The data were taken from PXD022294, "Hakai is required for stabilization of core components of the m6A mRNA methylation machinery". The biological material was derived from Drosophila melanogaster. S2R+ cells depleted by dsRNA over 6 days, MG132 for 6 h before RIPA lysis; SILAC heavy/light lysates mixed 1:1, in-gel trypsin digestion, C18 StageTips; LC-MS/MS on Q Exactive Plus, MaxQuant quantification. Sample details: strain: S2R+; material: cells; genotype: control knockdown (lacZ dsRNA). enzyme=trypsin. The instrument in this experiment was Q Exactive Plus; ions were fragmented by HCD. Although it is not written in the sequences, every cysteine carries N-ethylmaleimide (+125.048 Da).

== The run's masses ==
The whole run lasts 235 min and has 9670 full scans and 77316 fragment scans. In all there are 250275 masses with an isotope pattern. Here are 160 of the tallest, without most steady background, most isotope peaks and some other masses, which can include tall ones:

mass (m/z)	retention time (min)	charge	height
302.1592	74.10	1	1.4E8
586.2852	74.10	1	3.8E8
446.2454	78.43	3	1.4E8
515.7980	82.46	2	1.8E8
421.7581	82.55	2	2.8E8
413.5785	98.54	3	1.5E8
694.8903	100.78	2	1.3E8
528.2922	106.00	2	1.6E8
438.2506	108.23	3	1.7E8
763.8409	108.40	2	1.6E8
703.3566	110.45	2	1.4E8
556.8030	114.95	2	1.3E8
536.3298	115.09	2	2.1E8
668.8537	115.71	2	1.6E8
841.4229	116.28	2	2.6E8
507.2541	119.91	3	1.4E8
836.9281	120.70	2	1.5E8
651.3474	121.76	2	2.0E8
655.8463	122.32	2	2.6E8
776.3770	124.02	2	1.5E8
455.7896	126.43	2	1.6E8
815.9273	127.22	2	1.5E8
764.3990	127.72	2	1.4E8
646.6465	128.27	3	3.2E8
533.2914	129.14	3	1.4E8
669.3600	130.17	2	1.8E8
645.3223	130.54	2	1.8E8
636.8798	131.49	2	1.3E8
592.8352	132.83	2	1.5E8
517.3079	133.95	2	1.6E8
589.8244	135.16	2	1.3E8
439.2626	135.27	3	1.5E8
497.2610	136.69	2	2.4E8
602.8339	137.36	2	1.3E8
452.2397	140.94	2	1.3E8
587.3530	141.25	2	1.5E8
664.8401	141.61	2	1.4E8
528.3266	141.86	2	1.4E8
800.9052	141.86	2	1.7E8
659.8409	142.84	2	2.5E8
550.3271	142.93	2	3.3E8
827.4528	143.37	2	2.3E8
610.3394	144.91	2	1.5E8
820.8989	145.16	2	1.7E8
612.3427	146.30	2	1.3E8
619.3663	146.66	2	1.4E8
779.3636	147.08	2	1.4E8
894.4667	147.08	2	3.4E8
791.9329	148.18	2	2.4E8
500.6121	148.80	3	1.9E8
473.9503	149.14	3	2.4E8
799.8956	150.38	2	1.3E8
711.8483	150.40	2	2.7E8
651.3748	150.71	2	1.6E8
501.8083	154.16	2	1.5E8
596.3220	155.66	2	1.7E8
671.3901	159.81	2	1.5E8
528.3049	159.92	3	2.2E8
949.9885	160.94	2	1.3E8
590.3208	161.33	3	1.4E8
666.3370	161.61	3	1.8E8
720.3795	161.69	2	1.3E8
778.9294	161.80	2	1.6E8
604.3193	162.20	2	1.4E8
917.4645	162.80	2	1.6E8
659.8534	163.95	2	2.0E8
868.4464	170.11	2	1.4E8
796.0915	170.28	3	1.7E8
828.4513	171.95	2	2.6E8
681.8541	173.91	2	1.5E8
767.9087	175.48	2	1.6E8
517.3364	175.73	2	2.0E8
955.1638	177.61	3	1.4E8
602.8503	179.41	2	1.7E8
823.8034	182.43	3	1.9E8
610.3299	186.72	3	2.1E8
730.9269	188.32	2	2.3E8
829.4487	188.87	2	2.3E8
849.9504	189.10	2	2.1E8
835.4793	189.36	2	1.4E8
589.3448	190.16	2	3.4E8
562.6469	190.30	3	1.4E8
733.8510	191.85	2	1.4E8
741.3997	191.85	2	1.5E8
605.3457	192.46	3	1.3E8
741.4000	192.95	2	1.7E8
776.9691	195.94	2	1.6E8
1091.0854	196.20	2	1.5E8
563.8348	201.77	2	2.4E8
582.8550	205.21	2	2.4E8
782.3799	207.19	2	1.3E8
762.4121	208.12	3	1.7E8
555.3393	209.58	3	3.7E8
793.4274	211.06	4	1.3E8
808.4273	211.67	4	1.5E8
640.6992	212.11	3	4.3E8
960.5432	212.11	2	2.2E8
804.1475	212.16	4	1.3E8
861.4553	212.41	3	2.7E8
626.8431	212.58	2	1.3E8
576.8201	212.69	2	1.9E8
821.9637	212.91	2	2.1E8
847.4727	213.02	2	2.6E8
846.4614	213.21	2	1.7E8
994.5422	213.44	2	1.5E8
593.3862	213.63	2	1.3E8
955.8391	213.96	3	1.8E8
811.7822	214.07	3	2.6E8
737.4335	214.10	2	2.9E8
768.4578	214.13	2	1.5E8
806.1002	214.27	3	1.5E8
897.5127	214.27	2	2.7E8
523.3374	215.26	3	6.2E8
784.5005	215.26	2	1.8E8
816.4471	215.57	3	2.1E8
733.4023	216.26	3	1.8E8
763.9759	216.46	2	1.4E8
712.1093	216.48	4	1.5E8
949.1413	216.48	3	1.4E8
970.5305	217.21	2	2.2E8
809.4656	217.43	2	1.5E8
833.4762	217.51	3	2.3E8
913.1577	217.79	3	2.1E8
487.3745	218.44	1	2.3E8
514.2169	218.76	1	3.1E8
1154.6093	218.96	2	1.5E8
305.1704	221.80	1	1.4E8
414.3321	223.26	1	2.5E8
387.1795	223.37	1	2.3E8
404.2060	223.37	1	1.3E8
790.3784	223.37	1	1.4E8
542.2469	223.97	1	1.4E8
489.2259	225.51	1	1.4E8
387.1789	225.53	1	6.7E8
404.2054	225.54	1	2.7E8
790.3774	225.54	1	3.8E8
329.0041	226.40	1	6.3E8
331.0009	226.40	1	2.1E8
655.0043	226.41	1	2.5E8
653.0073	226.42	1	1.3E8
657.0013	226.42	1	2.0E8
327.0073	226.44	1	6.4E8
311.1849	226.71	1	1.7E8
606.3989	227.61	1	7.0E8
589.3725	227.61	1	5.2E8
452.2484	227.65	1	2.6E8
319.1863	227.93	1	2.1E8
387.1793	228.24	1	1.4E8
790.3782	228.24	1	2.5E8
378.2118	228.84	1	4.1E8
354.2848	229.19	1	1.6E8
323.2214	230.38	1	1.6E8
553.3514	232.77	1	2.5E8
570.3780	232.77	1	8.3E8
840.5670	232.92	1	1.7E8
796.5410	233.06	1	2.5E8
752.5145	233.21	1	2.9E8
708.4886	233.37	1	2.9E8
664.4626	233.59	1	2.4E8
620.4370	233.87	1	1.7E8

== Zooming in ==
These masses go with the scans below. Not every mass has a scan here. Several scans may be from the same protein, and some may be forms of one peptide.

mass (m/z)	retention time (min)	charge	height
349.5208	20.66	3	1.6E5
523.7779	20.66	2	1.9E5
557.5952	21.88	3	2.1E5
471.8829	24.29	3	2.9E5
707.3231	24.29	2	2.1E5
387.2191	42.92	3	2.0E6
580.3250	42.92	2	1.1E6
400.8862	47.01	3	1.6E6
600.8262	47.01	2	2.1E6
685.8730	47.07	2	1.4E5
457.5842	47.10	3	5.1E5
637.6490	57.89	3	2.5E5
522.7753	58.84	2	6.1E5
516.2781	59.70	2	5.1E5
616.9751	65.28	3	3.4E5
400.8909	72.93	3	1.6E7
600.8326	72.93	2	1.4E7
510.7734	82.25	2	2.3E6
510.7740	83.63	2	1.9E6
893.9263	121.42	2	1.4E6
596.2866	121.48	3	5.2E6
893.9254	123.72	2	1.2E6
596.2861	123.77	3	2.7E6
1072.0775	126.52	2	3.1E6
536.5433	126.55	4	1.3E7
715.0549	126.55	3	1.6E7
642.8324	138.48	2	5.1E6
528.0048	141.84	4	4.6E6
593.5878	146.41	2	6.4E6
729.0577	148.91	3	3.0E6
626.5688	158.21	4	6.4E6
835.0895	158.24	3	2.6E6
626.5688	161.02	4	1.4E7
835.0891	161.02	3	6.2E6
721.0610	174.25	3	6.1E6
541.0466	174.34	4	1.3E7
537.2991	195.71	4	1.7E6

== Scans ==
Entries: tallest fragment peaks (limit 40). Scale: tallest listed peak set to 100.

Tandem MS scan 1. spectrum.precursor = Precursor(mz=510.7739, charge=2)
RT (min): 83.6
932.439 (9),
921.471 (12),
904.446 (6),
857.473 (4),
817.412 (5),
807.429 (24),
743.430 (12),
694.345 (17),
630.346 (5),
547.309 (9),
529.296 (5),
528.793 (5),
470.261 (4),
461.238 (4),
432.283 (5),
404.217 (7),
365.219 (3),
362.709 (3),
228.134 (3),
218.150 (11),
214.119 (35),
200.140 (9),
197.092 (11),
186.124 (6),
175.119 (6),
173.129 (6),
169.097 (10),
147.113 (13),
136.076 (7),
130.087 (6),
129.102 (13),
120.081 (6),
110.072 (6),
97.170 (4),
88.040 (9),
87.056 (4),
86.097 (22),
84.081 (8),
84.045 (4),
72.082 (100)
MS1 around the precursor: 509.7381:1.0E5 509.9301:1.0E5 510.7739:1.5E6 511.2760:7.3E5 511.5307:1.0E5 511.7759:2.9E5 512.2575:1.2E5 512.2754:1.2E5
First choice: VNLM(+15.99)DTIAK
Posterior probability: 99%
Labelled peaks:
immonium V: 72.082
b2: 214.119
y7: 807.429
immonium L/I: 86.097
y6: 694.345
y1: 147.113
y1-H2O: 129.102
y8: 921.471
y7-CH4SO: 743.430
b2-NH3: 197.092
y2: 218.150
y5: 547.309
immonium D: 88.040
y2-H2O: 200.140
immonium K-NH3: 84.081
y7^2: 404.217
y1-NH3: 130.087
a2: 186.124
y8-NH3: 904.446
y5-H2O: 529.296
y6-CH4SO: 630.346
y4: 432.283
y8^2: 461.238
immonium N: 87.056
y8-CH4SO: 857.473
internal-NL: 228.134

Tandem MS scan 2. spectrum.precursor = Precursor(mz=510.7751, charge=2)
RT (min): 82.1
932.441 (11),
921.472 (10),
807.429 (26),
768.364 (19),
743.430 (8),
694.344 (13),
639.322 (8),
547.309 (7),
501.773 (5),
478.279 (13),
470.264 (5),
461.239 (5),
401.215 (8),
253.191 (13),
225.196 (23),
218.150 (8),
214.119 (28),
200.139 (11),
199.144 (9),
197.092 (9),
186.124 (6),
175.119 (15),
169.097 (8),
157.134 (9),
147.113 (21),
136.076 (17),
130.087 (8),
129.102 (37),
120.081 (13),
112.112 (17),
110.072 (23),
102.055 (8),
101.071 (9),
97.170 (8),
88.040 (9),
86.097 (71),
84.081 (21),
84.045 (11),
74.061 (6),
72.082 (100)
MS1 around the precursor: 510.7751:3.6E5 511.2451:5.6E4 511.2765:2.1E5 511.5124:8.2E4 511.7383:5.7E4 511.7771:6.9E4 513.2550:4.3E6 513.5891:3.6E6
The same precursor as scan 1. The peaks in common include scan 1's b2, y1, y2, y5, y6, y7, y8 and y8^2.
First choice: VNLM(+15.99)DTIAK
Posterior probability: 99%
Labelled peaks:
immonium V: 72.082
immonium L/I: 86.097
y1-H2O: 129.102
b2: 214.119
y7: 807.429
y1: 147.113
immonium K-NH3: 84.081
y6: 694.344
y2-H2O: 200.139
y8: 921.472
immonium D: 88.040
b2-NH3: 197.092
y2: 218.150
y1-NH3: 130.087
y7-CH4SO: 743.430
y5: 547.309
immonium T: 74.061
a2: 186.124
y8^2: 461.239
precursor-H2O^2: 501.773

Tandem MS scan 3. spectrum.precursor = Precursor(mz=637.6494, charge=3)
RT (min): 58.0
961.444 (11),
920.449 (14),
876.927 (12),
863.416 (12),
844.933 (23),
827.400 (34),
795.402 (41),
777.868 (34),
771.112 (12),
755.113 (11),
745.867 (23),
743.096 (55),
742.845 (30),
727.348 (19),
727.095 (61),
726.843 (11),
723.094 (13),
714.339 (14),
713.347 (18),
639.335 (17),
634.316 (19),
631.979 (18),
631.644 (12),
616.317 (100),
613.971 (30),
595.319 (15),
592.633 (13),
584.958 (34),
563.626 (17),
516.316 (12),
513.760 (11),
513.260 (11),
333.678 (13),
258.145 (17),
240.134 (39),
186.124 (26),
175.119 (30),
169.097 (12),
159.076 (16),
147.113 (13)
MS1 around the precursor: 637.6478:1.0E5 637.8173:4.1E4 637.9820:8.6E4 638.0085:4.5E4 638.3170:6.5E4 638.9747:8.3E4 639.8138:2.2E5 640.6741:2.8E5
First choice: ASVVEERDSM(+15.99)M(+15.99)KVIER
Posterior probability: 99%
Labelled peaks:
precursor-CH4SO^3: 616.317
y13-CH4SO^2: 795.402
b3-H2O: 240.134
y13^2: 827.400
y12^2: 777.868
y14^3: 584.958
y1: 175.119
y15^3: 613.971
y12-CH4SO^2: 745.867
y14-CH4SO^2: 844.933
precursor-NH3^3: 631.979
y11^2: 713.347
b3: 258.145
b2: 159.076
y15^2: 920.449
y4: 516.316
y14^2: 876.927
precursor-H2O^3: 631.644
y8^2 iso1: 513.760
y8^2: 513.260

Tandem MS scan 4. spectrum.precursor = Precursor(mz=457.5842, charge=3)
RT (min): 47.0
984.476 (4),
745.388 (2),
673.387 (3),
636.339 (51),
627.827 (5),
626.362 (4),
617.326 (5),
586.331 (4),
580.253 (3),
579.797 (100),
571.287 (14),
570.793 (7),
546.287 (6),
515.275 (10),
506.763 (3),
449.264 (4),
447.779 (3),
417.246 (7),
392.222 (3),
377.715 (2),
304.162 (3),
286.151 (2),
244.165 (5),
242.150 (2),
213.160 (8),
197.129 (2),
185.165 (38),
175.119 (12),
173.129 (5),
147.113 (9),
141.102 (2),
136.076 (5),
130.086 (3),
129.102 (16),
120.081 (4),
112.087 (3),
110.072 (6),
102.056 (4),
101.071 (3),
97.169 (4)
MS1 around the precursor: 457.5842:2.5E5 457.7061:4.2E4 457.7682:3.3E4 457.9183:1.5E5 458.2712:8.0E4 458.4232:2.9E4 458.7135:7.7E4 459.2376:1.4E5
First choice: VIERQQAELER
Posterior probability: 99%
Labelled peaks:
y9^2: 579.797
y10^2: 636.339
a2: 185.165
y9-NH3^2: 571.287
y1: 175.119
y8^2: 515.275
b2: 213.160
y9-H2O^2: 570.793
y3: 417.246
y4: 546.287
y5: 617.326
y10-NH3^2: 627.827
b5: 626.362
immonium E: 102.056
immonium Q: 101.071
immonium R-NH3: 112.087
y2: 304.162
y8-NH3^2: 506.763
b6^2: 377.715
y2-H2O: 286.151
y6: 745.388

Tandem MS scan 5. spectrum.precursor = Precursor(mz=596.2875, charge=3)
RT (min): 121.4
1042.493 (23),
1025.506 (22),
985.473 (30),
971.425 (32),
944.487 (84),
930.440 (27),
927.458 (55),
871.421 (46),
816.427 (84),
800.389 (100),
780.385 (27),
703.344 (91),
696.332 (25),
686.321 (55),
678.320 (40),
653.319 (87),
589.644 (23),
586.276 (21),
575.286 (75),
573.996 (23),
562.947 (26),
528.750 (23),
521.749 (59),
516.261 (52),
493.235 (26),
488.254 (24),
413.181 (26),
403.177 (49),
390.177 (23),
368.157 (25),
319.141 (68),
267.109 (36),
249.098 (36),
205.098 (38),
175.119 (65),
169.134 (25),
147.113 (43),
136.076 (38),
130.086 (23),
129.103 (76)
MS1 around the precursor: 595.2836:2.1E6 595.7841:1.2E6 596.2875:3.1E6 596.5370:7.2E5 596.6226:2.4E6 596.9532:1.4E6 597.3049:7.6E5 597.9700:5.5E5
First choice: EHTINTM(+15.99)QLQSCLK
Posterior probability: 99%
Labelled peaks:
y5: 703.344
y6: 816.427
y7: 944.487
y1-H2O: 129.103
y4: 575.286
y7-NH3: 927.458
y5-NH3: 686.321
y1: 147.113
b6-H2O: 678.320
b2: 267.109
b2-H2O: 249.098
b8: 971.425
b7-H2O^2: 413.181
b6: 696.332
b3: 368.157
y3: 488.254
y1-NH3: 130.086

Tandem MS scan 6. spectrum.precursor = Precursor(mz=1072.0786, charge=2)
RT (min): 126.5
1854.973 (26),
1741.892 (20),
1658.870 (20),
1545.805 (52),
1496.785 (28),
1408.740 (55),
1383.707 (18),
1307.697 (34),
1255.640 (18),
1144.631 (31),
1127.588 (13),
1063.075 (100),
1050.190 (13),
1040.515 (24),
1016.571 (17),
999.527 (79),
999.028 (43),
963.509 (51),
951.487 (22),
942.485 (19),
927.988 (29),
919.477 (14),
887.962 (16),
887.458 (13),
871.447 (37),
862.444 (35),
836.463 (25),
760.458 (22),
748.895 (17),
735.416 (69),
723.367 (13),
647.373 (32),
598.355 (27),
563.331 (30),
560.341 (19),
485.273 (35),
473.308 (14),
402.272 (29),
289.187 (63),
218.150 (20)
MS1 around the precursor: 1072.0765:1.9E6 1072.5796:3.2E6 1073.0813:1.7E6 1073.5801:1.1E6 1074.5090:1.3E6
First choice: LKQDLHTYQQQLSSAIAAK
Posterior probability: 99%
Labelled peaks:
precursor-H2O^2: 1063.075
b8: 999.527
b6: 735.416
y3: 289.187
y13: 1408.740
y14: 1545.805
b17^2: 963.509
b18^2: 999.028
b15^2: 871.447
b4: 485.273
b15-H2O^2: 862.444
y12: 1307.697
y7: 647.373
y11: 1144.631
y4: 402.272
b16^2: 927.988
b12: 1496.785
b5: 598.355
b16: 1854.973
b7: 836.463
y17^2: 951.487
y8: 760.458
y2: 218.150
b15: 1741.892
y17-H2O^2: 942.485
y6: 560.341
b11: 1383.707
b10: 1255.640
y10: 1016.571
b12^2: 748.895
y16^2 iso1: 887.962
y5: 473.308
b16-NH3^2: 919.477
b9: 1127.588
y16^2: 887.458

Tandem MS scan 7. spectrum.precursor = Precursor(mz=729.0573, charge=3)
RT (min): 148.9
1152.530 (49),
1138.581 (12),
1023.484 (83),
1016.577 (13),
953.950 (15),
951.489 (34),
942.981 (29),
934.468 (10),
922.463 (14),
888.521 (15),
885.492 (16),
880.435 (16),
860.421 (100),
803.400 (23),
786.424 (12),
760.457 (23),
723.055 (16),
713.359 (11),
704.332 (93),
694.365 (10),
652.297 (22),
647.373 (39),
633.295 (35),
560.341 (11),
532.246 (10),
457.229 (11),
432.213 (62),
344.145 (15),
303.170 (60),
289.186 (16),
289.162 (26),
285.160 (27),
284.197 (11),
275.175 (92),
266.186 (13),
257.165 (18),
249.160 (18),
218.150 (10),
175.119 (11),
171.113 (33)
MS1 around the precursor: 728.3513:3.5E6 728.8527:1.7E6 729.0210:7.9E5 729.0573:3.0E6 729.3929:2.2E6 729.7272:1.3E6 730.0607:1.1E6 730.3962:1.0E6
First choice: (+42.01)-LKQDLHTYQQQLSSAIAAK
Posterior probability: 30%
Labelled peaks:
y7: 647.373
y17^2: 951.489
y17-NH3^2: 942.981
y8: 760.457
precursor-H2O^3: 723.055
y3: 289.186
y9: 888.521
b2-H2O: 266.186
y10: 1016.577
y6: 560.341
b2: 284.197
b11^2: 713.359
y2: 218.150

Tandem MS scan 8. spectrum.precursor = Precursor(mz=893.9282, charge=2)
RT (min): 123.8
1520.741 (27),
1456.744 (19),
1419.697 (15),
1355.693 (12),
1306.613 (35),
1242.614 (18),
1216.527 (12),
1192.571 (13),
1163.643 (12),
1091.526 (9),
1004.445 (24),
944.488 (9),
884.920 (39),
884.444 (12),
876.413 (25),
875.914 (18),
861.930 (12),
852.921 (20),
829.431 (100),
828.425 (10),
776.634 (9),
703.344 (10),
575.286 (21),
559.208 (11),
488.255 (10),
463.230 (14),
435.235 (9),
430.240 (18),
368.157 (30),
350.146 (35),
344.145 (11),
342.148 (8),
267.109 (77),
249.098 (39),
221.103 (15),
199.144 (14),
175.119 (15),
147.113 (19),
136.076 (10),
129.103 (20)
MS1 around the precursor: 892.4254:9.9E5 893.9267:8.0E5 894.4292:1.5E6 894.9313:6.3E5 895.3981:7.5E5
The same neutral mass as scan 5, at another charge, but 2 min later. Recurring here: scan 5's b2, b3, y1, y3, y4, y5 and y7.
First choice: EHTINTM(+15.99)QLQSCLK
Posterior probability: 99%
Labelled peaks:
b2: 267.109
b2-H2O: 249.098
precursor-H2O^2: 884.920
y10: 1306.613
b3-H2O: 350.146
b3: 368.157
y12: 1520.741
y4: 575.286
y1-H2O: 129.103
y1: 147.113
y12-CH4SO: 1456.744
y10-CH4SO: 1242.614
y11: 1419.697
b4-H2O: 463.230
y9: 1192.571
precursor-CH4SO^2: 861.930
y11-CH4SO: 1355.693
y3: 488.255
y5: 703.344
y7: 944.488
y8: 1091.526
internal-CL: 342.148

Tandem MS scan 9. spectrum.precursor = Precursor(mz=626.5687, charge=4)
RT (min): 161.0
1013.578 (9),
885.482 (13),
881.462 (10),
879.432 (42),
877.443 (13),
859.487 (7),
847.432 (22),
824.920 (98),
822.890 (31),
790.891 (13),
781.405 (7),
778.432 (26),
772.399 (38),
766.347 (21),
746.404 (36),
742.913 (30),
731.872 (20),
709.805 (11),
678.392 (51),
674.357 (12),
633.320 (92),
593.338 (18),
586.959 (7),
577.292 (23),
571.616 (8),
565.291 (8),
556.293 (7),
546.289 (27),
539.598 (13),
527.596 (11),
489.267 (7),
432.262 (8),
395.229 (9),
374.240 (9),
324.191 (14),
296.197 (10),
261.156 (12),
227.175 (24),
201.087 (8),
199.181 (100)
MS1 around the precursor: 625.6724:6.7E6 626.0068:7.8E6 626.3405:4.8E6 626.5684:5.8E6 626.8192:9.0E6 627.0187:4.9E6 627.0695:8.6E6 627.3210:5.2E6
First choice: M(+15.99)ESERDM(+15.99)LHKEILLISGDLNK
Posterior probability: 90%
Labelled peaks:
y6: 633.320
b14^2: 879.432
y7: 746.404
b13^2: 822.890
y5: 546.289
b12^2: 766.347
y2: 261.156
b11^2: 709.805
y3: 374.240
y4: 489.267
y8: 859.487
Probable co-eluting peptide: LISVDGNYKLPQDWVK/3 at m/z 625.67, with b2 227.175, y3 432.262, y6 772.399, y7 885.482, y8 1013.578

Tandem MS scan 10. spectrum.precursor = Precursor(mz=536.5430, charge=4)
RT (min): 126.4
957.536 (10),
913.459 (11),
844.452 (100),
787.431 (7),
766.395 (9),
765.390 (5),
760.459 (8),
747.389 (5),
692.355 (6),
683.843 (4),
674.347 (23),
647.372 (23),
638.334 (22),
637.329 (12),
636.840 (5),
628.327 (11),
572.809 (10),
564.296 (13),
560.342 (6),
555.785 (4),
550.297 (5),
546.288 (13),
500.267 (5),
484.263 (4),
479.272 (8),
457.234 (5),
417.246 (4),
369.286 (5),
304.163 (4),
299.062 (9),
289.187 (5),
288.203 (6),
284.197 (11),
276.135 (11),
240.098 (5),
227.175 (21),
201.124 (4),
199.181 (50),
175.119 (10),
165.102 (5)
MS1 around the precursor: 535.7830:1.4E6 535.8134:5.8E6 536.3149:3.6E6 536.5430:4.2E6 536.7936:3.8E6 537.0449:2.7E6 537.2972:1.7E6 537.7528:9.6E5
The same neutral mass as scan 6, in a different charge state and at about the same time. The peaks in common include scan 6's y3, y6, y7 and y8.
First choice: LKQDLHTYQQQLSSAIAAK
Posterior probability: 90%
Labelled peaks:
y7: 647.372
b9^2: 564.296
b10^2: 628.327
y8: 760.459
y6: 560.342
b11^2: 692.355
y3: 289.187
b8^2: 500.267
b9-NH3^2: 555.785
b11-NH3^2: 683.843
y2-NH3: 201.124
Probable co-eluting peptide: LLGLQEEIR/2 at m/z 535.81, with y1 175.119, b2 227.175, b3 284.197, y2 288.203, y3 417.246, y4 546.288, y5 674.347, y6 787.431, y7 844.452, y8 957.536

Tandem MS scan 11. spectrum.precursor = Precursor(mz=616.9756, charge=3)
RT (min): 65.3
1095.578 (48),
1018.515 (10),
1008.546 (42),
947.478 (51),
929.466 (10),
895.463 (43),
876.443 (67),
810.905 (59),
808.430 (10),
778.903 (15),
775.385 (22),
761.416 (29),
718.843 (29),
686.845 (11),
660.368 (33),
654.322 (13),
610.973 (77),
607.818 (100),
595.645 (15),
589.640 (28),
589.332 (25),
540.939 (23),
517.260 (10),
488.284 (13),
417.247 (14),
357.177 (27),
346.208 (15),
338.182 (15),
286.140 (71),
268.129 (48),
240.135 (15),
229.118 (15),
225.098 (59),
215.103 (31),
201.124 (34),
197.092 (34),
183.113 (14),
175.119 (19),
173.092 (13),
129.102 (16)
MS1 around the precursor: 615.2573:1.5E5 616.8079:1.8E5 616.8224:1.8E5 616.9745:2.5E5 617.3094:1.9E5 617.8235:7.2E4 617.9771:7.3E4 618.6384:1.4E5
First choice: EVALELKENRM(+15.99)ESER
Posterior probability: 90%
Labelled peaks:
precursor-H2O^3: 610.973
y13^2: 810.905
a2: 201.124
y11^2: 718.843
y13^3: 540.939
y12^2: 775.385
y1: 175.119
y13-CH4SO^2: 778.903
b2: 229.118
precursor-CH4SO^3: 595.645
y10^2: 654.322
y11-CH4SO^2: 686.845
y12^3: 517.260

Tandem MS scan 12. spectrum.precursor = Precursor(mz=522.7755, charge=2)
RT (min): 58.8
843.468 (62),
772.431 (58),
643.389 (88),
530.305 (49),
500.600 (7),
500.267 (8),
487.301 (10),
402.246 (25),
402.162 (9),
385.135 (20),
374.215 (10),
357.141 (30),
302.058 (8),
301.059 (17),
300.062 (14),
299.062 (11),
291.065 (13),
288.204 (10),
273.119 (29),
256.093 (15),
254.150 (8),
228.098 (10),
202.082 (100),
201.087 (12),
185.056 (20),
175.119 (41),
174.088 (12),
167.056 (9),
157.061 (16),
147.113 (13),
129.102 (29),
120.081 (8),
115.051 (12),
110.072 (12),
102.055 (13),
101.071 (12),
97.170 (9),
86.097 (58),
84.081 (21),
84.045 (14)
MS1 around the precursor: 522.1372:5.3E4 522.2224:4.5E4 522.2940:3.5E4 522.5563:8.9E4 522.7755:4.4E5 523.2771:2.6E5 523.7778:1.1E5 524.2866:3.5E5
First choice: SNAELQNIR
Posterior probability: 99%
Labelled peaks:
b2: 202.082
y5: 643.389
y7: 843.468
immonium L/I: 86.097
y6: 772.431
y4: 530.305
y1: 175.119
b3: 273.119
y3: 402.246
b2-NH3: 185.056
b4-NH3: 385.135
b3-NH3: 256.093
immonium E-H2O: 84.045
immonium E: 102.055
immonium Q: 101.071
internal-AE: 201.087
a2: 174.088
y2: 288.204
b4: 402.162

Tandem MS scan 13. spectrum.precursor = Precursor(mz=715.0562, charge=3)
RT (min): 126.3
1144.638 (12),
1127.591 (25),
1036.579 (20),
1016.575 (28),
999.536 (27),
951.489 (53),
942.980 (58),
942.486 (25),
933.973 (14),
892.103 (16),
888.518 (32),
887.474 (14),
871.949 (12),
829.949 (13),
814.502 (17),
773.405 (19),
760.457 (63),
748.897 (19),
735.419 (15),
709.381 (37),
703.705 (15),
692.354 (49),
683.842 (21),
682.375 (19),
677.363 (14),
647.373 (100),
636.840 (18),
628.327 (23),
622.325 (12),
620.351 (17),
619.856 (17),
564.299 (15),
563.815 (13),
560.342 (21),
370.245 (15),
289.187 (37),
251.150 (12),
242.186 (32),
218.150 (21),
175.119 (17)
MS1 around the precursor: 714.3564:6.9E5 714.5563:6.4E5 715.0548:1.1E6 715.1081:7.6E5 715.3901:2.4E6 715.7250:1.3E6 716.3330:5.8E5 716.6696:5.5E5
Same neutral mass as scan 10, at another charge and at about the same time. Shared peaks include scan 10's b9^2, b10^2, b11^2, y3, y6, y7 and y8.
First choice: LKQDLHTYQQQLSSAIAAK
Posterior probability: 99%
Labelled peaks:
y7: 647.373
y8: 760.457
y17-NH3^2: 942.980
y17^2: 951.489
b11^2: 692.354
y3: 289.187
precursor-NH3^3: 709.381
b2: 242.186
y9: 888.518
y10: 1016.575
b8: 999.536
y17-H2O^2: 942.486
b9: 1127.591
b10^2: 628.327
y2: 218.150
b11-NH3^2: 683.842
y6: 560.342
y14^2: 773.405
b12^2: 748.897
b6: 735.419
b3: 370.245
b9^2: 564.299
y18^3: 677.363
y15^2: 829.949
y11-H2O^2: 563.815
y11: 1144.638
internal-LH: 251.150

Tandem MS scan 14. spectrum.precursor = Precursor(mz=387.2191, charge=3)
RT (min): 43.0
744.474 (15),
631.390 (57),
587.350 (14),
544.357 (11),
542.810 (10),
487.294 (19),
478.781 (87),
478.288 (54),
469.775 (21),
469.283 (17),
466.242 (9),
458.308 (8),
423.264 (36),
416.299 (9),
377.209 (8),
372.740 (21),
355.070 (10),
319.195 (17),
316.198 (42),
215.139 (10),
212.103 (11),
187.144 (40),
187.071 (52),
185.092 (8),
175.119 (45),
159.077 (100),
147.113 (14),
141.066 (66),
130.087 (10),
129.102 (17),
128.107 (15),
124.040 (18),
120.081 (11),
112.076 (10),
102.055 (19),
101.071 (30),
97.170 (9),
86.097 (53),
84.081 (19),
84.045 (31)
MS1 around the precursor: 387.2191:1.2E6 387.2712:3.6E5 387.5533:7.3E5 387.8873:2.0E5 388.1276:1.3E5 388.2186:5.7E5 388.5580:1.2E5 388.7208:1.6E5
First choice: GEQTISQLRK
Posterior probability: 99%
Labelled peaks:
a2: 159.077
y8-NH3^2: 478.781
y5: 631.390
y8-H2O^2: 478.288
immonium L/I: 86.097
b2: 187.071
y5^2: 316.198
internal-TI-CO: 187.144
y7^2: 423.264
immonium E-H2O: 84.045
immonium Q: 101.071
y6^2: 372.740
y8^2: 487.294
immonium E: 102.055
immonium K-NH3: 84.081
y1-H2O: 129.102
y6: 744.474
y1: 147.113
y4: 544.357
y1-NH3: 130.087
y9-H2O^2: 542.810
internal-TI: 215.139
y3: 416.299

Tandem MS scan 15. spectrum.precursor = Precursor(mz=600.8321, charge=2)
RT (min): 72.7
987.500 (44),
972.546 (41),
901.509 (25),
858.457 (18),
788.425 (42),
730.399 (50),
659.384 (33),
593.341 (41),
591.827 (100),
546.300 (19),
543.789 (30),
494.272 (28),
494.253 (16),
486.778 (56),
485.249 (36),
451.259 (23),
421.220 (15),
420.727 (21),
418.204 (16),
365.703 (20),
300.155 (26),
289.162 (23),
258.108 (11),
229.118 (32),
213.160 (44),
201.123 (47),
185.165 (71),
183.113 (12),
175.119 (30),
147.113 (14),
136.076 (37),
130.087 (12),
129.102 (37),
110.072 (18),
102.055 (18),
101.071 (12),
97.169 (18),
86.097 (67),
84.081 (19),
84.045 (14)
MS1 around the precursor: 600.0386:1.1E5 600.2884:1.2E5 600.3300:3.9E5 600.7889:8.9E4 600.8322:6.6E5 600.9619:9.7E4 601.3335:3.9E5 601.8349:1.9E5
Compared with scan 11, the neutral mass is about 648.26 Da lighter. Shared peaks include scan 11's b2 and y1. Moved by the same mass, divided by the ion's charge: scan 11's y12^2 to 451.259 (y7^2 here), y13^2 to 486.778 (y8^2 here).
First choice: EVALELKENR
Posterior probability: 99%
Labelled peaks:
precursor-H2O^2: 591.827
immonium L/I: 86.097
y8^2: 486.778
a2: 201.123
y6: 788.425
y8: 972.546
y5: 659.384
b2: 229.118
y1: 175.119
b3: 300.155
y7: 901.509
y2: 289.162
y7^2: 451.259
y4: 546.300
immonium K-NH3: 84.081
a1: 102.055
y3: 418.204
immonium E-H2O: 84.045

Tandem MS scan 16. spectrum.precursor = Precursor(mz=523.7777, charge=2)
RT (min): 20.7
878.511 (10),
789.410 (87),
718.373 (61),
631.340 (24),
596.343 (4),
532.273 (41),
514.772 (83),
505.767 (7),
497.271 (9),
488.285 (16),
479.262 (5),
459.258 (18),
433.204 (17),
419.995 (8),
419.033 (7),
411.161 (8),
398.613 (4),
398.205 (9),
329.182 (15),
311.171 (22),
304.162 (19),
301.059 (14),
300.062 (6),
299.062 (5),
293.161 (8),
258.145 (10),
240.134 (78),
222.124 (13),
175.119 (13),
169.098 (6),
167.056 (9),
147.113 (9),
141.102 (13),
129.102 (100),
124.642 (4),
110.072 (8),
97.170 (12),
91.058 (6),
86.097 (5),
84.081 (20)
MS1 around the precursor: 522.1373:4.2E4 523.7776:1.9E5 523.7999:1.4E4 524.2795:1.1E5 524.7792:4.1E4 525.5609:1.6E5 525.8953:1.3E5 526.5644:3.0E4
First choice: EKASVVEER
Posterior probability: 99%
Labelled peaks:
y7: 789.410
precursor-H2O^2: 514.772
b2-H2O: 240.134
y6: 718.373
y4: 532.273
y5: 631.340
b3-H2O: 311.171
immonium K-NH3: 84.081
y2: 304.162
y8^2: 459.258
y3: 433.204
b3: 329.182
y1: 175.119
b2: 258.145
b4-H2O: 398.205
b5-H2O: 497.271
b6-H2O: 596.343

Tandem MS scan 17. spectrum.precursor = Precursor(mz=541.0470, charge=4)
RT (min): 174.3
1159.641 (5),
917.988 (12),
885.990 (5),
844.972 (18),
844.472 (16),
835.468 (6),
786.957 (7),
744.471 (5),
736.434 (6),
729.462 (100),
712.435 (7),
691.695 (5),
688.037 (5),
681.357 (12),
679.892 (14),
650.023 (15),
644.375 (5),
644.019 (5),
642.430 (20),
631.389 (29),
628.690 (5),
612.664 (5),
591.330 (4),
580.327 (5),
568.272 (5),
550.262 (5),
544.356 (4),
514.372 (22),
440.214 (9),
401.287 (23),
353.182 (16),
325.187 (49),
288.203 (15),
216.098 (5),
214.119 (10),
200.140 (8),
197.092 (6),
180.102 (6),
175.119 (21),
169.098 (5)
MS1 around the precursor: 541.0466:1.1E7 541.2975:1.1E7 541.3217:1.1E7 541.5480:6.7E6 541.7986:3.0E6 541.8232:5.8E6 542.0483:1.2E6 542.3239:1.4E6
Relative to scan 14, this peptide measures about 1001.52 Da heavier. Recurring here: that scan's y4, y5 and y6.
First choice: VNLM(+15.99)DTIAKGEQTISQLRK
Posterior probability: 99%
Labelled peaks:
y5: 631.389
y15^2 iso1: 844.972
y15^2: 844.472
y17^3: 650.023
y12^2: 679.892
y16^2: 917.988
b2: 214.119
y3-NH3^2: 200.140
y14^2: 786.957
y15-H2O^2: 835.468
b2-NH3: 197.092
y13^2: 736.434
y11^2: 644.375
y10^2: 580.327
y18^3: 688.037
y6: 744.471
y10: 1159.641
y16-CH4SO^2: 885.990
y4: 544.356

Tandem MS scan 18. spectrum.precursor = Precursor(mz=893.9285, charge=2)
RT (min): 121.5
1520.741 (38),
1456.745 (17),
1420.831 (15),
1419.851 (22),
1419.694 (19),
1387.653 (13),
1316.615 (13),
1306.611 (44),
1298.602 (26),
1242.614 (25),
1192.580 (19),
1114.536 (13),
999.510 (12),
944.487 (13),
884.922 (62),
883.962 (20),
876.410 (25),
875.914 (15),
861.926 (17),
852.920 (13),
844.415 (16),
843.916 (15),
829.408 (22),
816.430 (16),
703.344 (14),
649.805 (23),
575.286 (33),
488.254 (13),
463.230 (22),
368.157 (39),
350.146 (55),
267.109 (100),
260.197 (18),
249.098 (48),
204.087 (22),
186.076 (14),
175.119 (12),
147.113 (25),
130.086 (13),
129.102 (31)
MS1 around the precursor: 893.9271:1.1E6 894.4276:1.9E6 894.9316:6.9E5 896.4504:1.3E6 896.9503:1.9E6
The same precursor as scan 8, but 2 min earlier. The peaks in common include that scan's y3, y4, y5, y7, y9, y10, y11 and y12.
First choice: EHTINTM(+15.99)QLQSCLK
Posterior probability: 99%
Labelled peaks:
b2: 267.109
precursor-H2O^2: 884.922
b3-H2O: 350.146
b2-H2O: 249.098
y10: 1306.611
b3: 368.157
y12: 1520.741
y4: 575.286
y1-H2O: 129.102
y1: 147.113
y10-CH4SO: 1242.614
b4-H2O: 463.230
y13^2: 829.408
y11: 1419.694
y9: 1192.580
y2: 260.197
y12-CH4SO: 1456.745
precursor-CH4SO^2: 861.926
y6: 816.430
y5: 703.344
y7: 944.487
y3: 488.254
y1-NH3: 130.086

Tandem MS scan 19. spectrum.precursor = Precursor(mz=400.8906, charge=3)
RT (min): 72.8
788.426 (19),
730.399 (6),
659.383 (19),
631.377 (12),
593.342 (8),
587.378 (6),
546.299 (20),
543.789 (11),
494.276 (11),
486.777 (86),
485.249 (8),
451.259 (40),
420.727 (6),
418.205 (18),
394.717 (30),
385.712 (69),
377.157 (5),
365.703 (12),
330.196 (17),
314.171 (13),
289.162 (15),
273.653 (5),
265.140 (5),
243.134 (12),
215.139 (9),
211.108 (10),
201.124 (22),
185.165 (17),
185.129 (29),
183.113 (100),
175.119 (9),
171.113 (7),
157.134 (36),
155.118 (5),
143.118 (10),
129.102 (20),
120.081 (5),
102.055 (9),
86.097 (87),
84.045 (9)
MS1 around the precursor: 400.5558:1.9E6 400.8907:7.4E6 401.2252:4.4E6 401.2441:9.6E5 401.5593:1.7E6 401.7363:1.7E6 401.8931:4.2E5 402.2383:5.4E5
The same neutral mass as scan 15, in a different charge state and at about the same time. Recurring here: that scan's y1, y2, y3, y4, y5, y6, y7^2 and y8^2.
First choice: EVALELKENR
Posterior probability: 99%
Labelled peaks:
immonium L/I: 86.097
y8^2: 486.777
y6-H2O^2: 385.712
y7^2: 451.259
internal-AL-CO: 157.134
y6^2: 394.717
internal-AL: 185.129
a2: 201.124
y4: 546.299
y5: 659.383
y6: 788.426
y3: 418.205
y5^2: 330.196
y2: 289.162
internal-ALE: 314.171
internal-LE: 243.134
b2-H2O: 211.108
internal-VA-CO: 143.118
internal-LE-CO: 215.139
y1: 175.119
a1: 102.055
immonium E-H2O: 84.045
internal-VA: 171.113
y4^2: 273.653
y4-NH3^2: 265.140

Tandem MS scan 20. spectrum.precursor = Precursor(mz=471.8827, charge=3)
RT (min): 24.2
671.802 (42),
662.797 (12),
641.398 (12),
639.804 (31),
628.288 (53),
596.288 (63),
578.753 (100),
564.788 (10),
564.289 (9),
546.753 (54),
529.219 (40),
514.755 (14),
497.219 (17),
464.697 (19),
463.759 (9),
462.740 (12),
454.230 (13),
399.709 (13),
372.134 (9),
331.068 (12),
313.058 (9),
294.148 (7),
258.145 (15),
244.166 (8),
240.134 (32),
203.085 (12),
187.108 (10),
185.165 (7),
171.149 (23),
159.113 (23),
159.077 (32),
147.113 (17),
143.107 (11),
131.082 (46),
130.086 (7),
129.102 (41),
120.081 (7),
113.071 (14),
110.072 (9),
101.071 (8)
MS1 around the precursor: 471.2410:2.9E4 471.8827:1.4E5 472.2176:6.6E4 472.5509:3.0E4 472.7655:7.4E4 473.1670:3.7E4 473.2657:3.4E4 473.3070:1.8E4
Compared with scan 3, this peptide measures about 497.30 Da lighter. Recurring here: that scan's b2 and b3. Moved by the same mass, divided by the ion's charge: scan 3's y11^2 to 464.697 (y7^2 here), y12^2 to 529.219 (y8^2 here), y13^2 to 578.753 (y9^2 here), y14^2 to 628.288 (y10^2 here), y15^2 to 671.802 (y11^2 here).
First choice: ASVVEERDSM(+15.99)M(+15.99)K
Posterior probability: 99%
Labelled peaks:
y9^2: 578.753
y10-CH4SO^2: 596.288
y9-CH4SO^2: 546.753
y10^2: 628.288
a2: 131.082
y11^2: 671.802
y1-H2O: 129.102
y8^2: 529.219
b2: 159.077
b3-H2O: 240.134
y11-CH4SO^2: 639.804
internal-SV-CO: 159.113
y7^2: 464.697
y8-CH4SO^2: 497.219
y1: 147.113
b3: 258.145
y11-H2O^2: 662.797
internal-SV: 187.108
y2: 294.148
y1-NH3: 130.086

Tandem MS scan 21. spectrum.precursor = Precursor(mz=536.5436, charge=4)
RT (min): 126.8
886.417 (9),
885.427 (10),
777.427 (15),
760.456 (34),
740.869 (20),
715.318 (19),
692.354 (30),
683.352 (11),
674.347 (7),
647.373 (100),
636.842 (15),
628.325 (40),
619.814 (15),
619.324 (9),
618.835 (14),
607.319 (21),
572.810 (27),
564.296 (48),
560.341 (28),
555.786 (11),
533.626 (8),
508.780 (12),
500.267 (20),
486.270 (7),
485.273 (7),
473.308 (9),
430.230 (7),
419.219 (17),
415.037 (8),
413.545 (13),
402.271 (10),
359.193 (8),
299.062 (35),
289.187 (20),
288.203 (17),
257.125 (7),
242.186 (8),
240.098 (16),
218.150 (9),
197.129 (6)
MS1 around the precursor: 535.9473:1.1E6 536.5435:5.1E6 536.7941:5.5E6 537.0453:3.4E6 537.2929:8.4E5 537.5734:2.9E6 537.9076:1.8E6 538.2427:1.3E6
The same neutral mass as scan 13, in a different charge state and at about the same time. Recurring here: scan 13's b9^2, b10^2, b11^2, y2, y3, y6, y7 and y8.
First choice: LKQDLHTYQQQLSSAIAAK
Posterior probability: 99%
Labelled peaks:
y7: 647.373
b9^2: 564.296
b10^2: 628.325
y8: 760.456
b11^2: 692.354
y6: 560.341
b8^2: 500.267
y3: 289.187
b10^3: 419.219
b10-NH3^2: 619.814
b11-H2O^2: 683.352
b9-NH3^2: 555.786
y4: 402.271
y2: 218.150
y5: 473.308
b10-H2O^2: 619.324
internal-LSSA: 359.193
b2: 242.186
internal-QQ: 257.125
b4: 485.273

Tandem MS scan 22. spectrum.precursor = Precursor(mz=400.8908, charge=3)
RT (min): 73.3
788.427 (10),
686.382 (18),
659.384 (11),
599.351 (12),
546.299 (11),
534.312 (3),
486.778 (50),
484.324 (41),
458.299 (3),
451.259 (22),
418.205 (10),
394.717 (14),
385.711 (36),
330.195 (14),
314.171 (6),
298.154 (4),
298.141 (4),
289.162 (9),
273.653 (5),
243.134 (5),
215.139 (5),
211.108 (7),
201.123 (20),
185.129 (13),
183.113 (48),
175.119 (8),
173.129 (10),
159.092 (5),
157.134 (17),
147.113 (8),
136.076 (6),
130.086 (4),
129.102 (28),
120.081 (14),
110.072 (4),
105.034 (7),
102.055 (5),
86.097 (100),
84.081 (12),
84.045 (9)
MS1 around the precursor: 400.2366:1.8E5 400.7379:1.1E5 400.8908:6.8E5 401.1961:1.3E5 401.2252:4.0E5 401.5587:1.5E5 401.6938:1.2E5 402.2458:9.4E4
The same precursor as scan 19 and at about the same time. The peaks in common include that scan's y4, y4^2, y5, y5^2, y6, y6^2, y7^2 and y8^2.
First choice: EVALELKENR
Posterior probability: 99%
Labelled peaks:
immonium L/I: 86.097
y8^2: 486.778
y6-H2O^2: 385.711
y7^2: 451.259
a2: 201.123
internal-AL-CO: 157.134
y6^2: 394.717
y5^2: 330.195
internal-AL: 185.129
immonium K-NH3: 84.081
y5: 659.384
y4: 546.299
y3: 418.205
y6: 788.427
y2: 289.162
immonium E-H2O: 84.045
y1: 175.119
b2-H2O: 211.108
internal-ALE: 314.171
internal-LE-CO: 215.139
y4^2: 273.653
internal-LE: 243.134
a1: 102.055

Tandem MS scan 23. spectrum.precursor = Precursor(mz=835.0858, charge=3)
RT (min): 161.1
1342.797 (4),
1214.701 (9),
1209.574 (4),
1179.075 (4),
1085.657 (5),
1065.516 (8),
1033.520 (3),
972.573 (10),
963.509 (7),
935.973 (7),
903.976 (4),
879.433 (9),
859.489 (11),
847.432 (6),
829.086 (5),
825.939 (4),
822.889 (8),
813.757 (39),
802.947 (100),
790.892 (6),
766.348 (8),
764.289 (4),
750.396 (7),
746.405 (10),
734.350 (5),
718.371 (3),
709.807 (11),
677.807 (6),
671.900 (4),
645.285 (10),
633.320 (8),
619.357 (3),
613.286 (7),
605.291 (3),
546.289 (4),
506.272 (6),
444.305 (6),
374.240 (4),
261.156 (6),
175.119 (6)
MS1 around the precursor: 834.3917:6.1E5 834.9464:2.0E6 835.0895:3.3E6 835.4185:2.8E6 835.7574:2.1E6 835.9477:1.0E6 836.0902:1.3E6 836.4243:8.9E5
Same neutral mass as scan 9, at another charge and at about the same time. Recurring here: that scan's b13^2, b14^2, y2, y3, y5, y6, y7 and y8.
First choice: M(+15.99)ESERDM(+15.99)LHKEILLISGDLNK
Posterior probability: 99%
Labelled peaks:
precursor-CH4SO^3: 813.757
y8: 859.489
b11^2: 709.807
b10^2: 645.285
y7: 746.405
y9: 972.573
y11: 1214.701
b14^2: 879.433
b18^2: 1065.516
b12^2: 766.348
b13^2: 822.889
y6: 633.320
b15^2: 935.973
y2: 261.156
precursor-H2O^3: 829.086
y10: 1085.657
y5: 546.289
y3: 374.240
y12: 1342.797
y12^2: 671.900
b20^2: 1179.075
b6: 764.289

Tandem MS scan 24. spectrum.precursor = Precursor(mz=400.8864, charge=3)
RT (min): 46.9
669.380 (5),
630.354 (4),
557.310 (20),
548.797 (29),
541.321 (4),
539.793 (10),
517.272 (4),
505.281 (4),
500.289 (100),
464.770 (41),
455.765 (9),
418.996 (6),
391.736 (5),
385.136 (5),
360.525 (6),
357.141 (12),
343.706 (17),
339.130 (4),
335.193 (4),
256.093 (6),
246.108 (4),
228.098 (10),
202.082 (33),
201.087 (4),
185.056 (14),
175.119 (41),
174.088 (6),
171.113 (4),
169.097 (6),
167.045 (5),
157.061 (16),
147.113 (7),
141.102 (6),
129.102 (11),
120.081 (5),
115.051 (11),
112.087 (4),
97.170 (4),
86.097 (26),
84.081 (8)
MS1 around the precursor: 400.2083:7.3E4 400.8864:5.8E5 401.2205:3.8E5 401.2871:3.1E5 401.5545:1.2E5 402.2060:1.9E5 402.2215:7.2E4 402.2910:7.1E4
First choice: SNAELQNIRR
Posterior probability: 99%
Labelled peaks:
y8^2: 500.289
y1: 175.119
y7^2: 464.770
b2: 202.082
y9-NH3^2: 548.797
immonium L/I: 86.097
y9^2: 557.310
y5^2: 343.706
b2-NH3: 185.056
y7-H2O^2: 455.765
a2: 174.088
b3-NH3: 256.093
b4-NH3: 385.136
y5-NH3: 669.380
y6-NH3^2: 391.736
internal-AE: 201.087
y4-NH3: 541.321
immonium R-NH3: 112.087
y5-NH3^2: 335.193

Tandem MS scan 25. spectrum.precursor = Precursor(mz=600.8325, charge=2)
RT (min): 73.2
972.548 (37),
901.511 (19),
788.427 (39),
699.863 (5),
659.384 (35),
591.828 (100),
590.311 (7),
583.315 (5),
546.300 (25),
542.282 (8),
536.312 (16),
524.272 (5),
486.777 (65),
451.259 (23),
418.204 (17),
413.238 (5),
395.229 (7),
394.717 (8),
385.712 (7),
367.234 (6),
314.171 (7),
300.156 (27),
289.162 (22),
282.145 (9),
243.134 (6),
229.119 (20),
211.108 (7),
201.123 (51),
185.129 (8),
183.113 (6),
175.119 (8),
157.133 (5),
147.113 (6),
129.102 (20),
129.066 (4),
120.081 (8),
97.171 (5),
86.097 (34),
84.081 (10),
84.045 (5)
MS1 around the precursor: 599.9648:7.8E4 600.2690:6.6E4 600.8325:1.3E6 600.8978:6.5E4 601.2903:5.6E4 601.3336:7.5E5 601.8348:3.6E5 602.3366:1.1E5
The same neutral mass as scan 22, in a different charge state and at about the same time. Shared peaks include scan 22's y2, y3, y4, y5, y6, y6^2, y7^2 and y8^2.
First choice: EVALELKENR
Posterior probability: 99%
Labelled peaks:
precursor-H2O^2: 591.828
y8^2: 486.777
a2: 201.123
y6: 788.427
y8: 972.548
y5: 659.384
immonium L/I: 86.097
b3: 300.156
y4: 546.300
y7^2: 451.259
y2: 289.162
b2: 229.119
y7: 901.511
y3: 418.204
y9^2: 536.312
immonium K-NH3: 84.081
b3-H2O: 282.145
internal-AL: 185.129
y1: 175.119
y6^2: 394.717
b5: 542.282
internal-ALE: 314.171
b2-H2O: 211.108
y6-H2O^2: 385.712
b4-H2O: 395.229
internal-LE: 243.134
immonium E-H2O: 84.045
internal-AL-CO: 157.133
b4: 413.238
b5-H2O: 524.272

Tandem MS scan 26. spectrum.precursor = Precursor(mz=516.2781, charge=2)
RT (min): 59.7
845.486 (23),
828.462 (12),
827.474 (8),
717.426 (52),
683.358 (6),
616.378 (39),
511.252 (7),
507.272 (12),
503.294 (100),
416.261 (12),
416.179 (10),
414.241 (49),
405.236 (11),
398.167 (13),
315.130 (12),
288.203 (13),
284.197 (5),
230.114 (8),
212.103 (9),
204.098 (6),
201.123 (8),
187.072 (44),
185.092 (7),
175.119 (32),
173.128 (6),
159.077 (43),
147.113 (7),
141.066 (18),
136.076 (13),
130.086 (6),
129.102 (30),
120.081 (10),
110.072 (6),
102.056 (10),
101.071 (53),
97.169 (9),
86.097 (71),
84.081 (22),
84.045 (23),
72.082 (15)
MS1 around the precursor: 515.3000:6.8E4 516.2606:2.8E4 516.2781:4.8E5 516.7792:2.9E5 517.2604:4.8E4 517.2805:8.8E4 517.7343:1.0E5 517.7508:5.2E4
Relative to scan 14, the neutral mass is about 128.09 Da lighter. Recurring here: that scan's b2. Moved by the same mass: that scan's y3 to 288.203 (y2 here), y4 to 416.261 (y3 here), y5 to 503.294 (y4 here), y6 to 616.378 (y5 here).
First choice: GEQTISQLR
Posterior probability: 99%
Labelled peaks:
y4: 503.294
immonium L/I: 86.097
immonium Q: 101.071
y6: 717.426
y7-H2O^2: 414.241
b2: 187.072
a2: 159.077
y5: 616.378
y1: 175.119
immonium E-H2O: 84.045
y7: 845.486
y2: 288.203
b4-H2O: 398.167
b3: 315.130
y7-NH3: 828.462
precursor-H2O^2: 507.272
y3: 416.261
immonium E: 102.056
b4: 416.179
internal-QT-H2O: 212.103
internal-IS: 201.123
y7-H2O: 827.474
internal-QT: 230.114
b5-H2O: 511.252
internal-IS-CO: 173.128

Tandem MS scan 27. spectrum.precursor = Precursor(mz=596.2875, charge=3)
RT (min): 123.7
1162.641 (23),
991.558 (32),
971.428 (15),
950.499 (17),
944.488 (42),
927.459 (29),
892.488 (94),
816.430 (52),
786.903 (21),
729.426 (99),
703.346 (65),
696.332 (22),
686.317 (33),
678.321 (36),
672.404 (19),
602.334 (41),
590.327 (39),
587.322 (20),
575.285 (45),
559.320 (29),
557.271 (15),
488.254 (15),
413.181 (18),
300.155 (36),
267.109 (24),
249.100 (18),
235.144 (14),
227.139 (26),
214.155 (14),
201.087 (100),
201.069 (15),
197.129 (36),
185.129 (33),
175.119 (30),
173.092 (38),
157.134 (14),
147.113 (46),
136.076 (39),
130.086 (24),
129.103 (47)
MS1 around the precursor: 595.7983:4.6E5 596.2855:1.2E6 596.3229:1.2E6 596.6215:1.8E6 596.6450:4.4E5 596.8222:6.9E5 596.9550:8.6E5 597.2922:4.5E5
Same precursor as scan 5, but 2 min later. Shared peaks include that scan's b6, b8, y1, y3, y4, y5, y6 and y7.
First choice: EHTINTM(+15.99)QLQSCLK
Posterior probability: 99%
Labelled peaks:
y5: 703.346
y6: 816.430
y1-H2O: 129.103
y1: 147.113
y4: 575.285
y7: 944.488
b6-H2O: 678.321
y5-NH3: 686.317
y7-NH3: 927.459
b2: 267.109
y1-NH3: 130.086
b6: 696.332
b7-H2O^2: 413.181
b2-H2O: 249.100
b8: 971.428
y4-H2O: 557.271
y3: 488.254

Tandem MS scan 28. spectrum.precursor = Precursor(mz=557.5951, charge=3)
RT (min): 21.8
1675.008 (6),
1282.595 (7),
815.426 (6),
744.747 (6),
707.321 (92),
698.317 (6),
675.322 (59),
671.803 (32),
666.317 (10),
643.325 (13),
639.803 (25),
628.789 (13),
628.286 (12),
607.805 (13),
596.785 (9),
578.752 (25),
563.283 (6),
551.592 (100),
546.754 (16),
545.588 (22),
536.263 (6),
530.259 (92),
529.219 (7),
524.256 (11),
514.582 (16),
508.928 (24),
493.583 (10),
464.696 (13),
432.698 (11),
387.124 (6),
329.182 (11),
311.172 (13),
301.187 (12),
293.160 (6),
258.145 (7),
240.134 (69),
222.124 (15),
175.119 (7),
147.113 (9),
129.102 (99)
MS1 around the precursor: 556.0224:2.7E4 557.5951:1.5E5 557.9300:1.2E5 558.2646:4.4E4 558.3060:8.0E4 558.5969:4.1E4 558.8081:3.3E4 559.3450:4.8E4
Against scan 20, the neutral mass is about 257.14 Da heavier. Recurring here: scan 20's y1, y7^2, y8^2, y9^2, y10^2 and y11^2.
First choice: EKASVVEERDSM(+15.99)M(+15.99)K
Posterior probability: 99%
Labelled peaks:
precursor-H2O^3: 551.592
y1-H2O: 129.102
y12^2: 707.321
b2-H2O: 240.134
y12-CH4SO^2: 675.322
y11^2: 671.803
y11-CH4SO^2: 639.803
y9^2: 578.752
y13^3: 514.582
y9-CH4SO^2: 546.754
y10^2 iso1: 628.789
b3-H2O: 311.172
y7^2: 464.696
y10^2: 628.286
a3: 301.187
b3: 329.182
y7-CH4SO^2: 432.698
y1: 147.113
y8^2: 529.219
b2: 258.145
b10-H2O^2: 563.283
precursor-CH4SO^3: 536.263
y12-H2O^2: 698.317

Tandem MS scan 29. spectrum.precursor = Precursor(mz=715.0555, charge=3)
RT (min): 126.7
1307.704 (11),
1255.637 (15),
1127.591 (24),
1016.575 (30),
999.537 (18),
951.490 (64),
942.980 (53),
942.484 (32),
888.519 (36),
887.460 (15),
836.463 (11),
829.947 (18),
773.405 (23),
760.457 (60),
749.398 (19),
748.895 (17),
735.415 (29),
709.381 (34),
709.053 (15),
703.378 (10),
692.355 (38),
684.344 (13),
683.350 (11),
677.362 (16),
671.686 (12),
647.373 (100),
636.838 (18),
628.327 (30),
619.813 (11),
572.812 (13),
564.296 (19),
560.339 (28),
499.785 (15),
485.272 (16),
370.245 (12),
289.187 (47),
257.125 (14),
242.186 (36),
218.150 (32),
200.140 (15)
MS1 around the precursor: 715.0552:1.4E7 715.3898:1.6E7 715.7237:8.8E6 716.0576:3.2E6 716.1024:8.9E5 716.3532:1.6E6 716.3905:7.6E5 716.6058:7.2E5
The same neutral mass as scan 21, in a different charge state and at about the same time. Shared peaks include that scan's b9^2, b10^2, b11^2, y2, y3, y6, y7 and y8.
First choice: LKQDLHTYQQQLSSAIAAK
Posterior probability: 99%
Labelled peaks:
y7: 647.373
y17^2: 951.490
y8: 760.457
y17-NH3^2: 942.980
y3: 289.187
b11^2: 692.355
b2: 242.186
y9: 888.519
precursor-NH3^3: 709.381
y17-H2O^2: 942.484
y2: 218.150
y10: 1016.575
b10^2: 628.327
b6: 735.415
y6: 560.339
b9: 1127.591
y14^2: 773.405
b9^2: 564.296
b12^2 iso1: 749.398
y15^2: 829.947
b12^2: 748.895
b4: 485.272
y18^3: 677.362
b10: 1255.637
y10-H2O^2: 499.785
y16^2: 887.460
y2-H2O: 200.140
precursor-H2O^3: 709.053
internal-QQ: 257.125
b3: 370.245
y12: 1307.704
b10-NH3^2: 619.813
b11-H2O^2: 683.350
b7: 836.463

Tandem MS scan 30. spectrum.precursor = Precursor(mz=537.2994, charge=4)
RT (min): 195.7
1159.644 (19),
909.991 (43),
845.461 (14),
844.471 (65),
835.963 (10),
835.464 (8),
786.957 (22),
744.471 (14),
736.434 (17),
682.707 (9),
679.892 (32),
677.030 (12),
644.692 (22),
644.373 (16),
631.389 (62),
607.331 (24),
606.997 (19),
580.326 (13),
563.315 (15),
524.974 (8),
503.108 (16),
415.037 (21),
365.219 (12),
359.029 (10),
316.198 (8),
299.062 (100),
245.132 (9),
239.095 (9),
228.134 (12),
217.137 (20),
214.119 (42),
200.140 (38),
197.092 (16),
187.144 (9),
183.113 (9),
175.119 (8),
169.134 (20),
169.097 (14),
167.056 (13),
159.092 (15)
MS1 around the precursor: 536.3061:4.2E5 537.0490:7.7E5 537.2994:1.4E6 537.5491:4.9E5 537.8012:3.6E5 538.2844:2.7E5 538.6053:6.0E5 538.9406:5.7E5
First choice: VNLMDTIAKGEQTISQLRK with an M+1 precursor
Posterior probability: 99%
Labelled peaks:
y15^2: 844.471
y5: 631.389
y16^2: 909.991
b2: 214.119
y3-NH3^2: 200.140
y12^2: 679.892
y16^3 iso1: 607.331
y14^2: 786.957
y17^3: 644.692
internal-LM-CO: 217.137
y10: 1159.644
y16^3: 606.997
y13^2: 736.434
y11^2: 644.373
b2-NH3: 197.092
y15^3: 563.315
y6: 744.471
y10^2: 580.326
internal-NL: 228.134
y15-NH3^2: 835.963
internal-LM: 245.132
y18^3: 682.707
y15-H2O^2: 835.464
y5^2: 316.198
y14^3: 524.974

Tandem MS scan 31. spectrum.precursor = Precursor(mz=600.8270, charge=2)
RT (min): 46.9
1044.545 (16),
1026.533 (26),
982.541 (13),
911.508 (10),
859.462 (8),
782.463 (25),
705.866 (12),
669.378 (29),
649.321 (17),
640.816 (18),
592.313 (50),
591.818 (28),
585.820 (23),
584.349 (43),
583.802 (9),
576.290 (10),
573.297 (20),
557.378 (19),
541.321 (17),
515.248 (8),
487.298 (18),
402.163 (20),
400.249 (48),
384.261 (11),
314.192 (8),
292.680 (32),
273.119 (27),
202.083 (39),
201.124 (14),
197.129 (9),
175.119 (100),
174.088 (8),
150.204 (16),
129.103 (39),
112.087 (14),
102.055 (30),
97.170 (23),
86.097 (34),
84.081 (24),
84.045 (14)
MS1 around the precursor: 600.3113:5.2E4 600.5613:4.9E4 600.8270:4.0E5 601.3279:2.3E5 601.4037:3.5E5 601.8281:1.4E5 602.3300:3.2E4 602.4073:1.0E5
Against scan 12, this peptide measures about 156.10 Da heavier. Shared peaks include scan 12's b2, b3, b4 and y1.
First choice: SNAELQNIRR
Posterior probability: 99%
Labelled peaks:
y1: 175.119
precursor-NH3^2: 592.313
y6^2: 400.249
b2: 202.083
immonium L/I: 86.097
immonium E: 102.055
y5-NH3: 669.378
precursor-H2O^2: 591.818
b3: 273.119
b9: 1026.533
y6-NH3: 782.463
b4: 402.163
y4-NH3: 541.321
immonium R-NH3: 112.087
immonium E-H2O: 84.045
y8-NH3: 982.541
y7-NH3: 911.508
a2: 174.088
y2-NH3: 314.192
b5: 515.248

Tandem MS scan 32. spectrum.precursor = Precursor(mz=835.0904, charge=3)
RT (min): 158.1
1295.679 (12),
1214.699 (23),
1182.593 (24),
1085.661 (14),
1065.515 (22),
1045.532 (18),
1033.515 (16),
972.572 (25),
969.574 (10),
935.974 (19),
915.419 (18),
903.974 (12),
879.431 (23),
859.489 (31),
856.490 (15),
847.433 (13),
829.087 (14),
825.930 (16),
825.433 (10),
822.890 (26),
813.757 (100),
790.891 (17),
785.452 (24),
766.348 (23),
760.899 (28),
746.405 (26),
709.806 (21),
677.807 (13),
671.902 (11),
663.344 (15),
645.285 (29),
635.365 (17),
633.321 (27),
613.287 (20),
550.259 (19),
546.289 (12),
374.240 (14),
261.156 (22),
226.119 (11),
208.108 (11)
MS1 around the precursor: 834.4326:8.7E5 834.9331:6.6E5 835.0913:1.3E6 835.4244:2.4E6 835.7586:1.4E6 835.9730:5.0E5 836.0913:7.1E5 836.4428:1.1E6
Same neutral mass as scan 9, in a different charge state, but 3 min earlier. The peaks in common include scan 9's b13^2, b14^2, y2, y3, y5, y6, y7 and y8.
First choice: M(+15.99)ESERDM(+15.99)LHKEILLISGDLNK
Posterior probability: 99%
Labelled peaks:
precursor-CH4SO^3: 813.757
y8: 859.489
b10^2: 645.285
y6: 633.321
b13^2: 822.890
y7: 746.405
y9: 972.572
b14^2: 879.431
y11: 1214.699
b12^2: 766.348
y2: 261.156
b18^2: 1065.515
b11^2: 709.806
b15^2: 935.974
y3: 374.240
precursor-H2O^3: 829.087
y10: 1085.661
y5: 546.289
y12^2: 671.902

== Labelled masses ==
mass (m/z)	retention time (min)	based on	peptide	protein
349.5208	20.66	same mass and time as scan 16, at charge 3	EKASVVEER	Mgtor
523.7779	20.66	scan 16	EKASVVEER	Mgtor
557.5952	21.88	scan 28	EKASVVEERDSM(+15.99)M(+15.99)K	Mgtor
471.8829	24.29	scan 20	ASVVEERDSM(+15.99)M(+15.99)K	Mgtor
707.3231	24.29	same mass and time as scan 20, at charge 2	ASVVEERDSM(+15.99)M(+15.99)K	Mgtor
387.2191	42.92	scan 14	GEQTISQLRK	Mgtor
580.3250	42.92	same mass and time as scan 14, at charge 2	GEQTISQLRK	Mgtor
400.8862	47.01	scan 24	SNAELQNIRR	Mgtor
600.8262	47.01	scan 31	SNAELQNIRR	Mgtor
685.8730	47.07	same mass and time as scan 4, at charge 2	VIERQQAELER	Mgtor
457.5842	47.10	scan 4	VIERQQAELER	Mgtor
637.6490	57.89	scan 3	ASVVEERDSM(+15.99)M(+15.99)KVIER	Mgtor
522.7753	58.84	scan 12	SNAELQNIR	Mgtor
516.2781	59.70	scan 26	GEQTISQLR	Mgtor
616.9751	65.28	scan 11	EVALELKENRM(+15.99)ESER	Mgtor
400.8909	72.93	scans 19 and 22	EVALELKENR	Mgtor
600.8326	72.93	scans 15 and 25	EVALELKENR	Mgtor
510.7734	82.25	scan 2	VNLM(+15.99)DTIAK	Mgtor
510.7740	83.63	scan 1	VNLM(+15.99)DTIAK	Mgtor
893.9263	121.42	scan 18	EHTINTM(+15.99)QLQSCLK	Mgtor
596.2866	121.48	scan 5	EHTINTM(+15.99)QLQSCLK	Mgtor
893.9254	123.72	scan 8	EHTINTM(+15.99)QLQSCLK	Mgtor
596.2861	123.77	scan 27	EHTINTM(+15.99)QLQSCLK	Mgtor
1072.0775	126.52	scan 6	LKQDLHTYQQQLSSAIAAK	Mgtor
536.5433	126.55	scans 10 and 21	LKQDLHTYQQQLSSAIAAK	Mgtor
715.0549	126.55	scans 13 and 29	LKQDLHTYQQQLSSAIAAK	Mgtor
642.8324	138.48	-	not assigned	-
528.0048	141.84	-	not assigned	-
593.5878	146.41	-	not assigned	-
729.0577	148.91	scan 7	(+42.01)-LKQDLHTYQQQLSSAIAAK (only a guess)	Mgtor, if the peptide is right
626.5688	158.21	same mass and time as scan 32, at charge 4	M(+15.99)ESERDM(+15.99)LHKEILLISGDLNK	Mgtor
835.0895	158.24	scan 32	M(+15.99)ESERDM(+15.99)LHKEILLISGDLNK	Mgtor
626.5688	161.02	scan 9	M(+15.99)ESERDM(+15.99)LHKEILLISGDLNK	Mgtor
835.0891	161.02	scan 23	M(+15.99)ESERDM(+15.99)LHKEILLISGDLNK	Mgtor
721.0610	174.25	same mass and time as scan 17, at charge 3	VNLM(+15.99)DTIAKGEQTISQLRK	Mgtor
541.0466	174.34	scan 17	VNLM(+15.99)DTIAKGEQTISQLRK	Mgtor
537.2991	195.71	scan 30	VNLMDTIAKGEQTISQLRK with an M+1 precursor	Mgtor

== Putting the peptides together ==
- Scans 1, 2, 3, 4, 5, 6, 8, 9, 10, 11, 12, 13, 14, 15, 16, 17, 18, 19, 20, 21, 22, 23, 24, 25, 26, 27, 28, 29, 30, 31 and 32: 16 peptides of Nucleoprotein TPR (Mgtor, A1Z8P9). These scans cover residues 93-155 and 169-223 of its 2346 residues. Scan 7 may belong here too.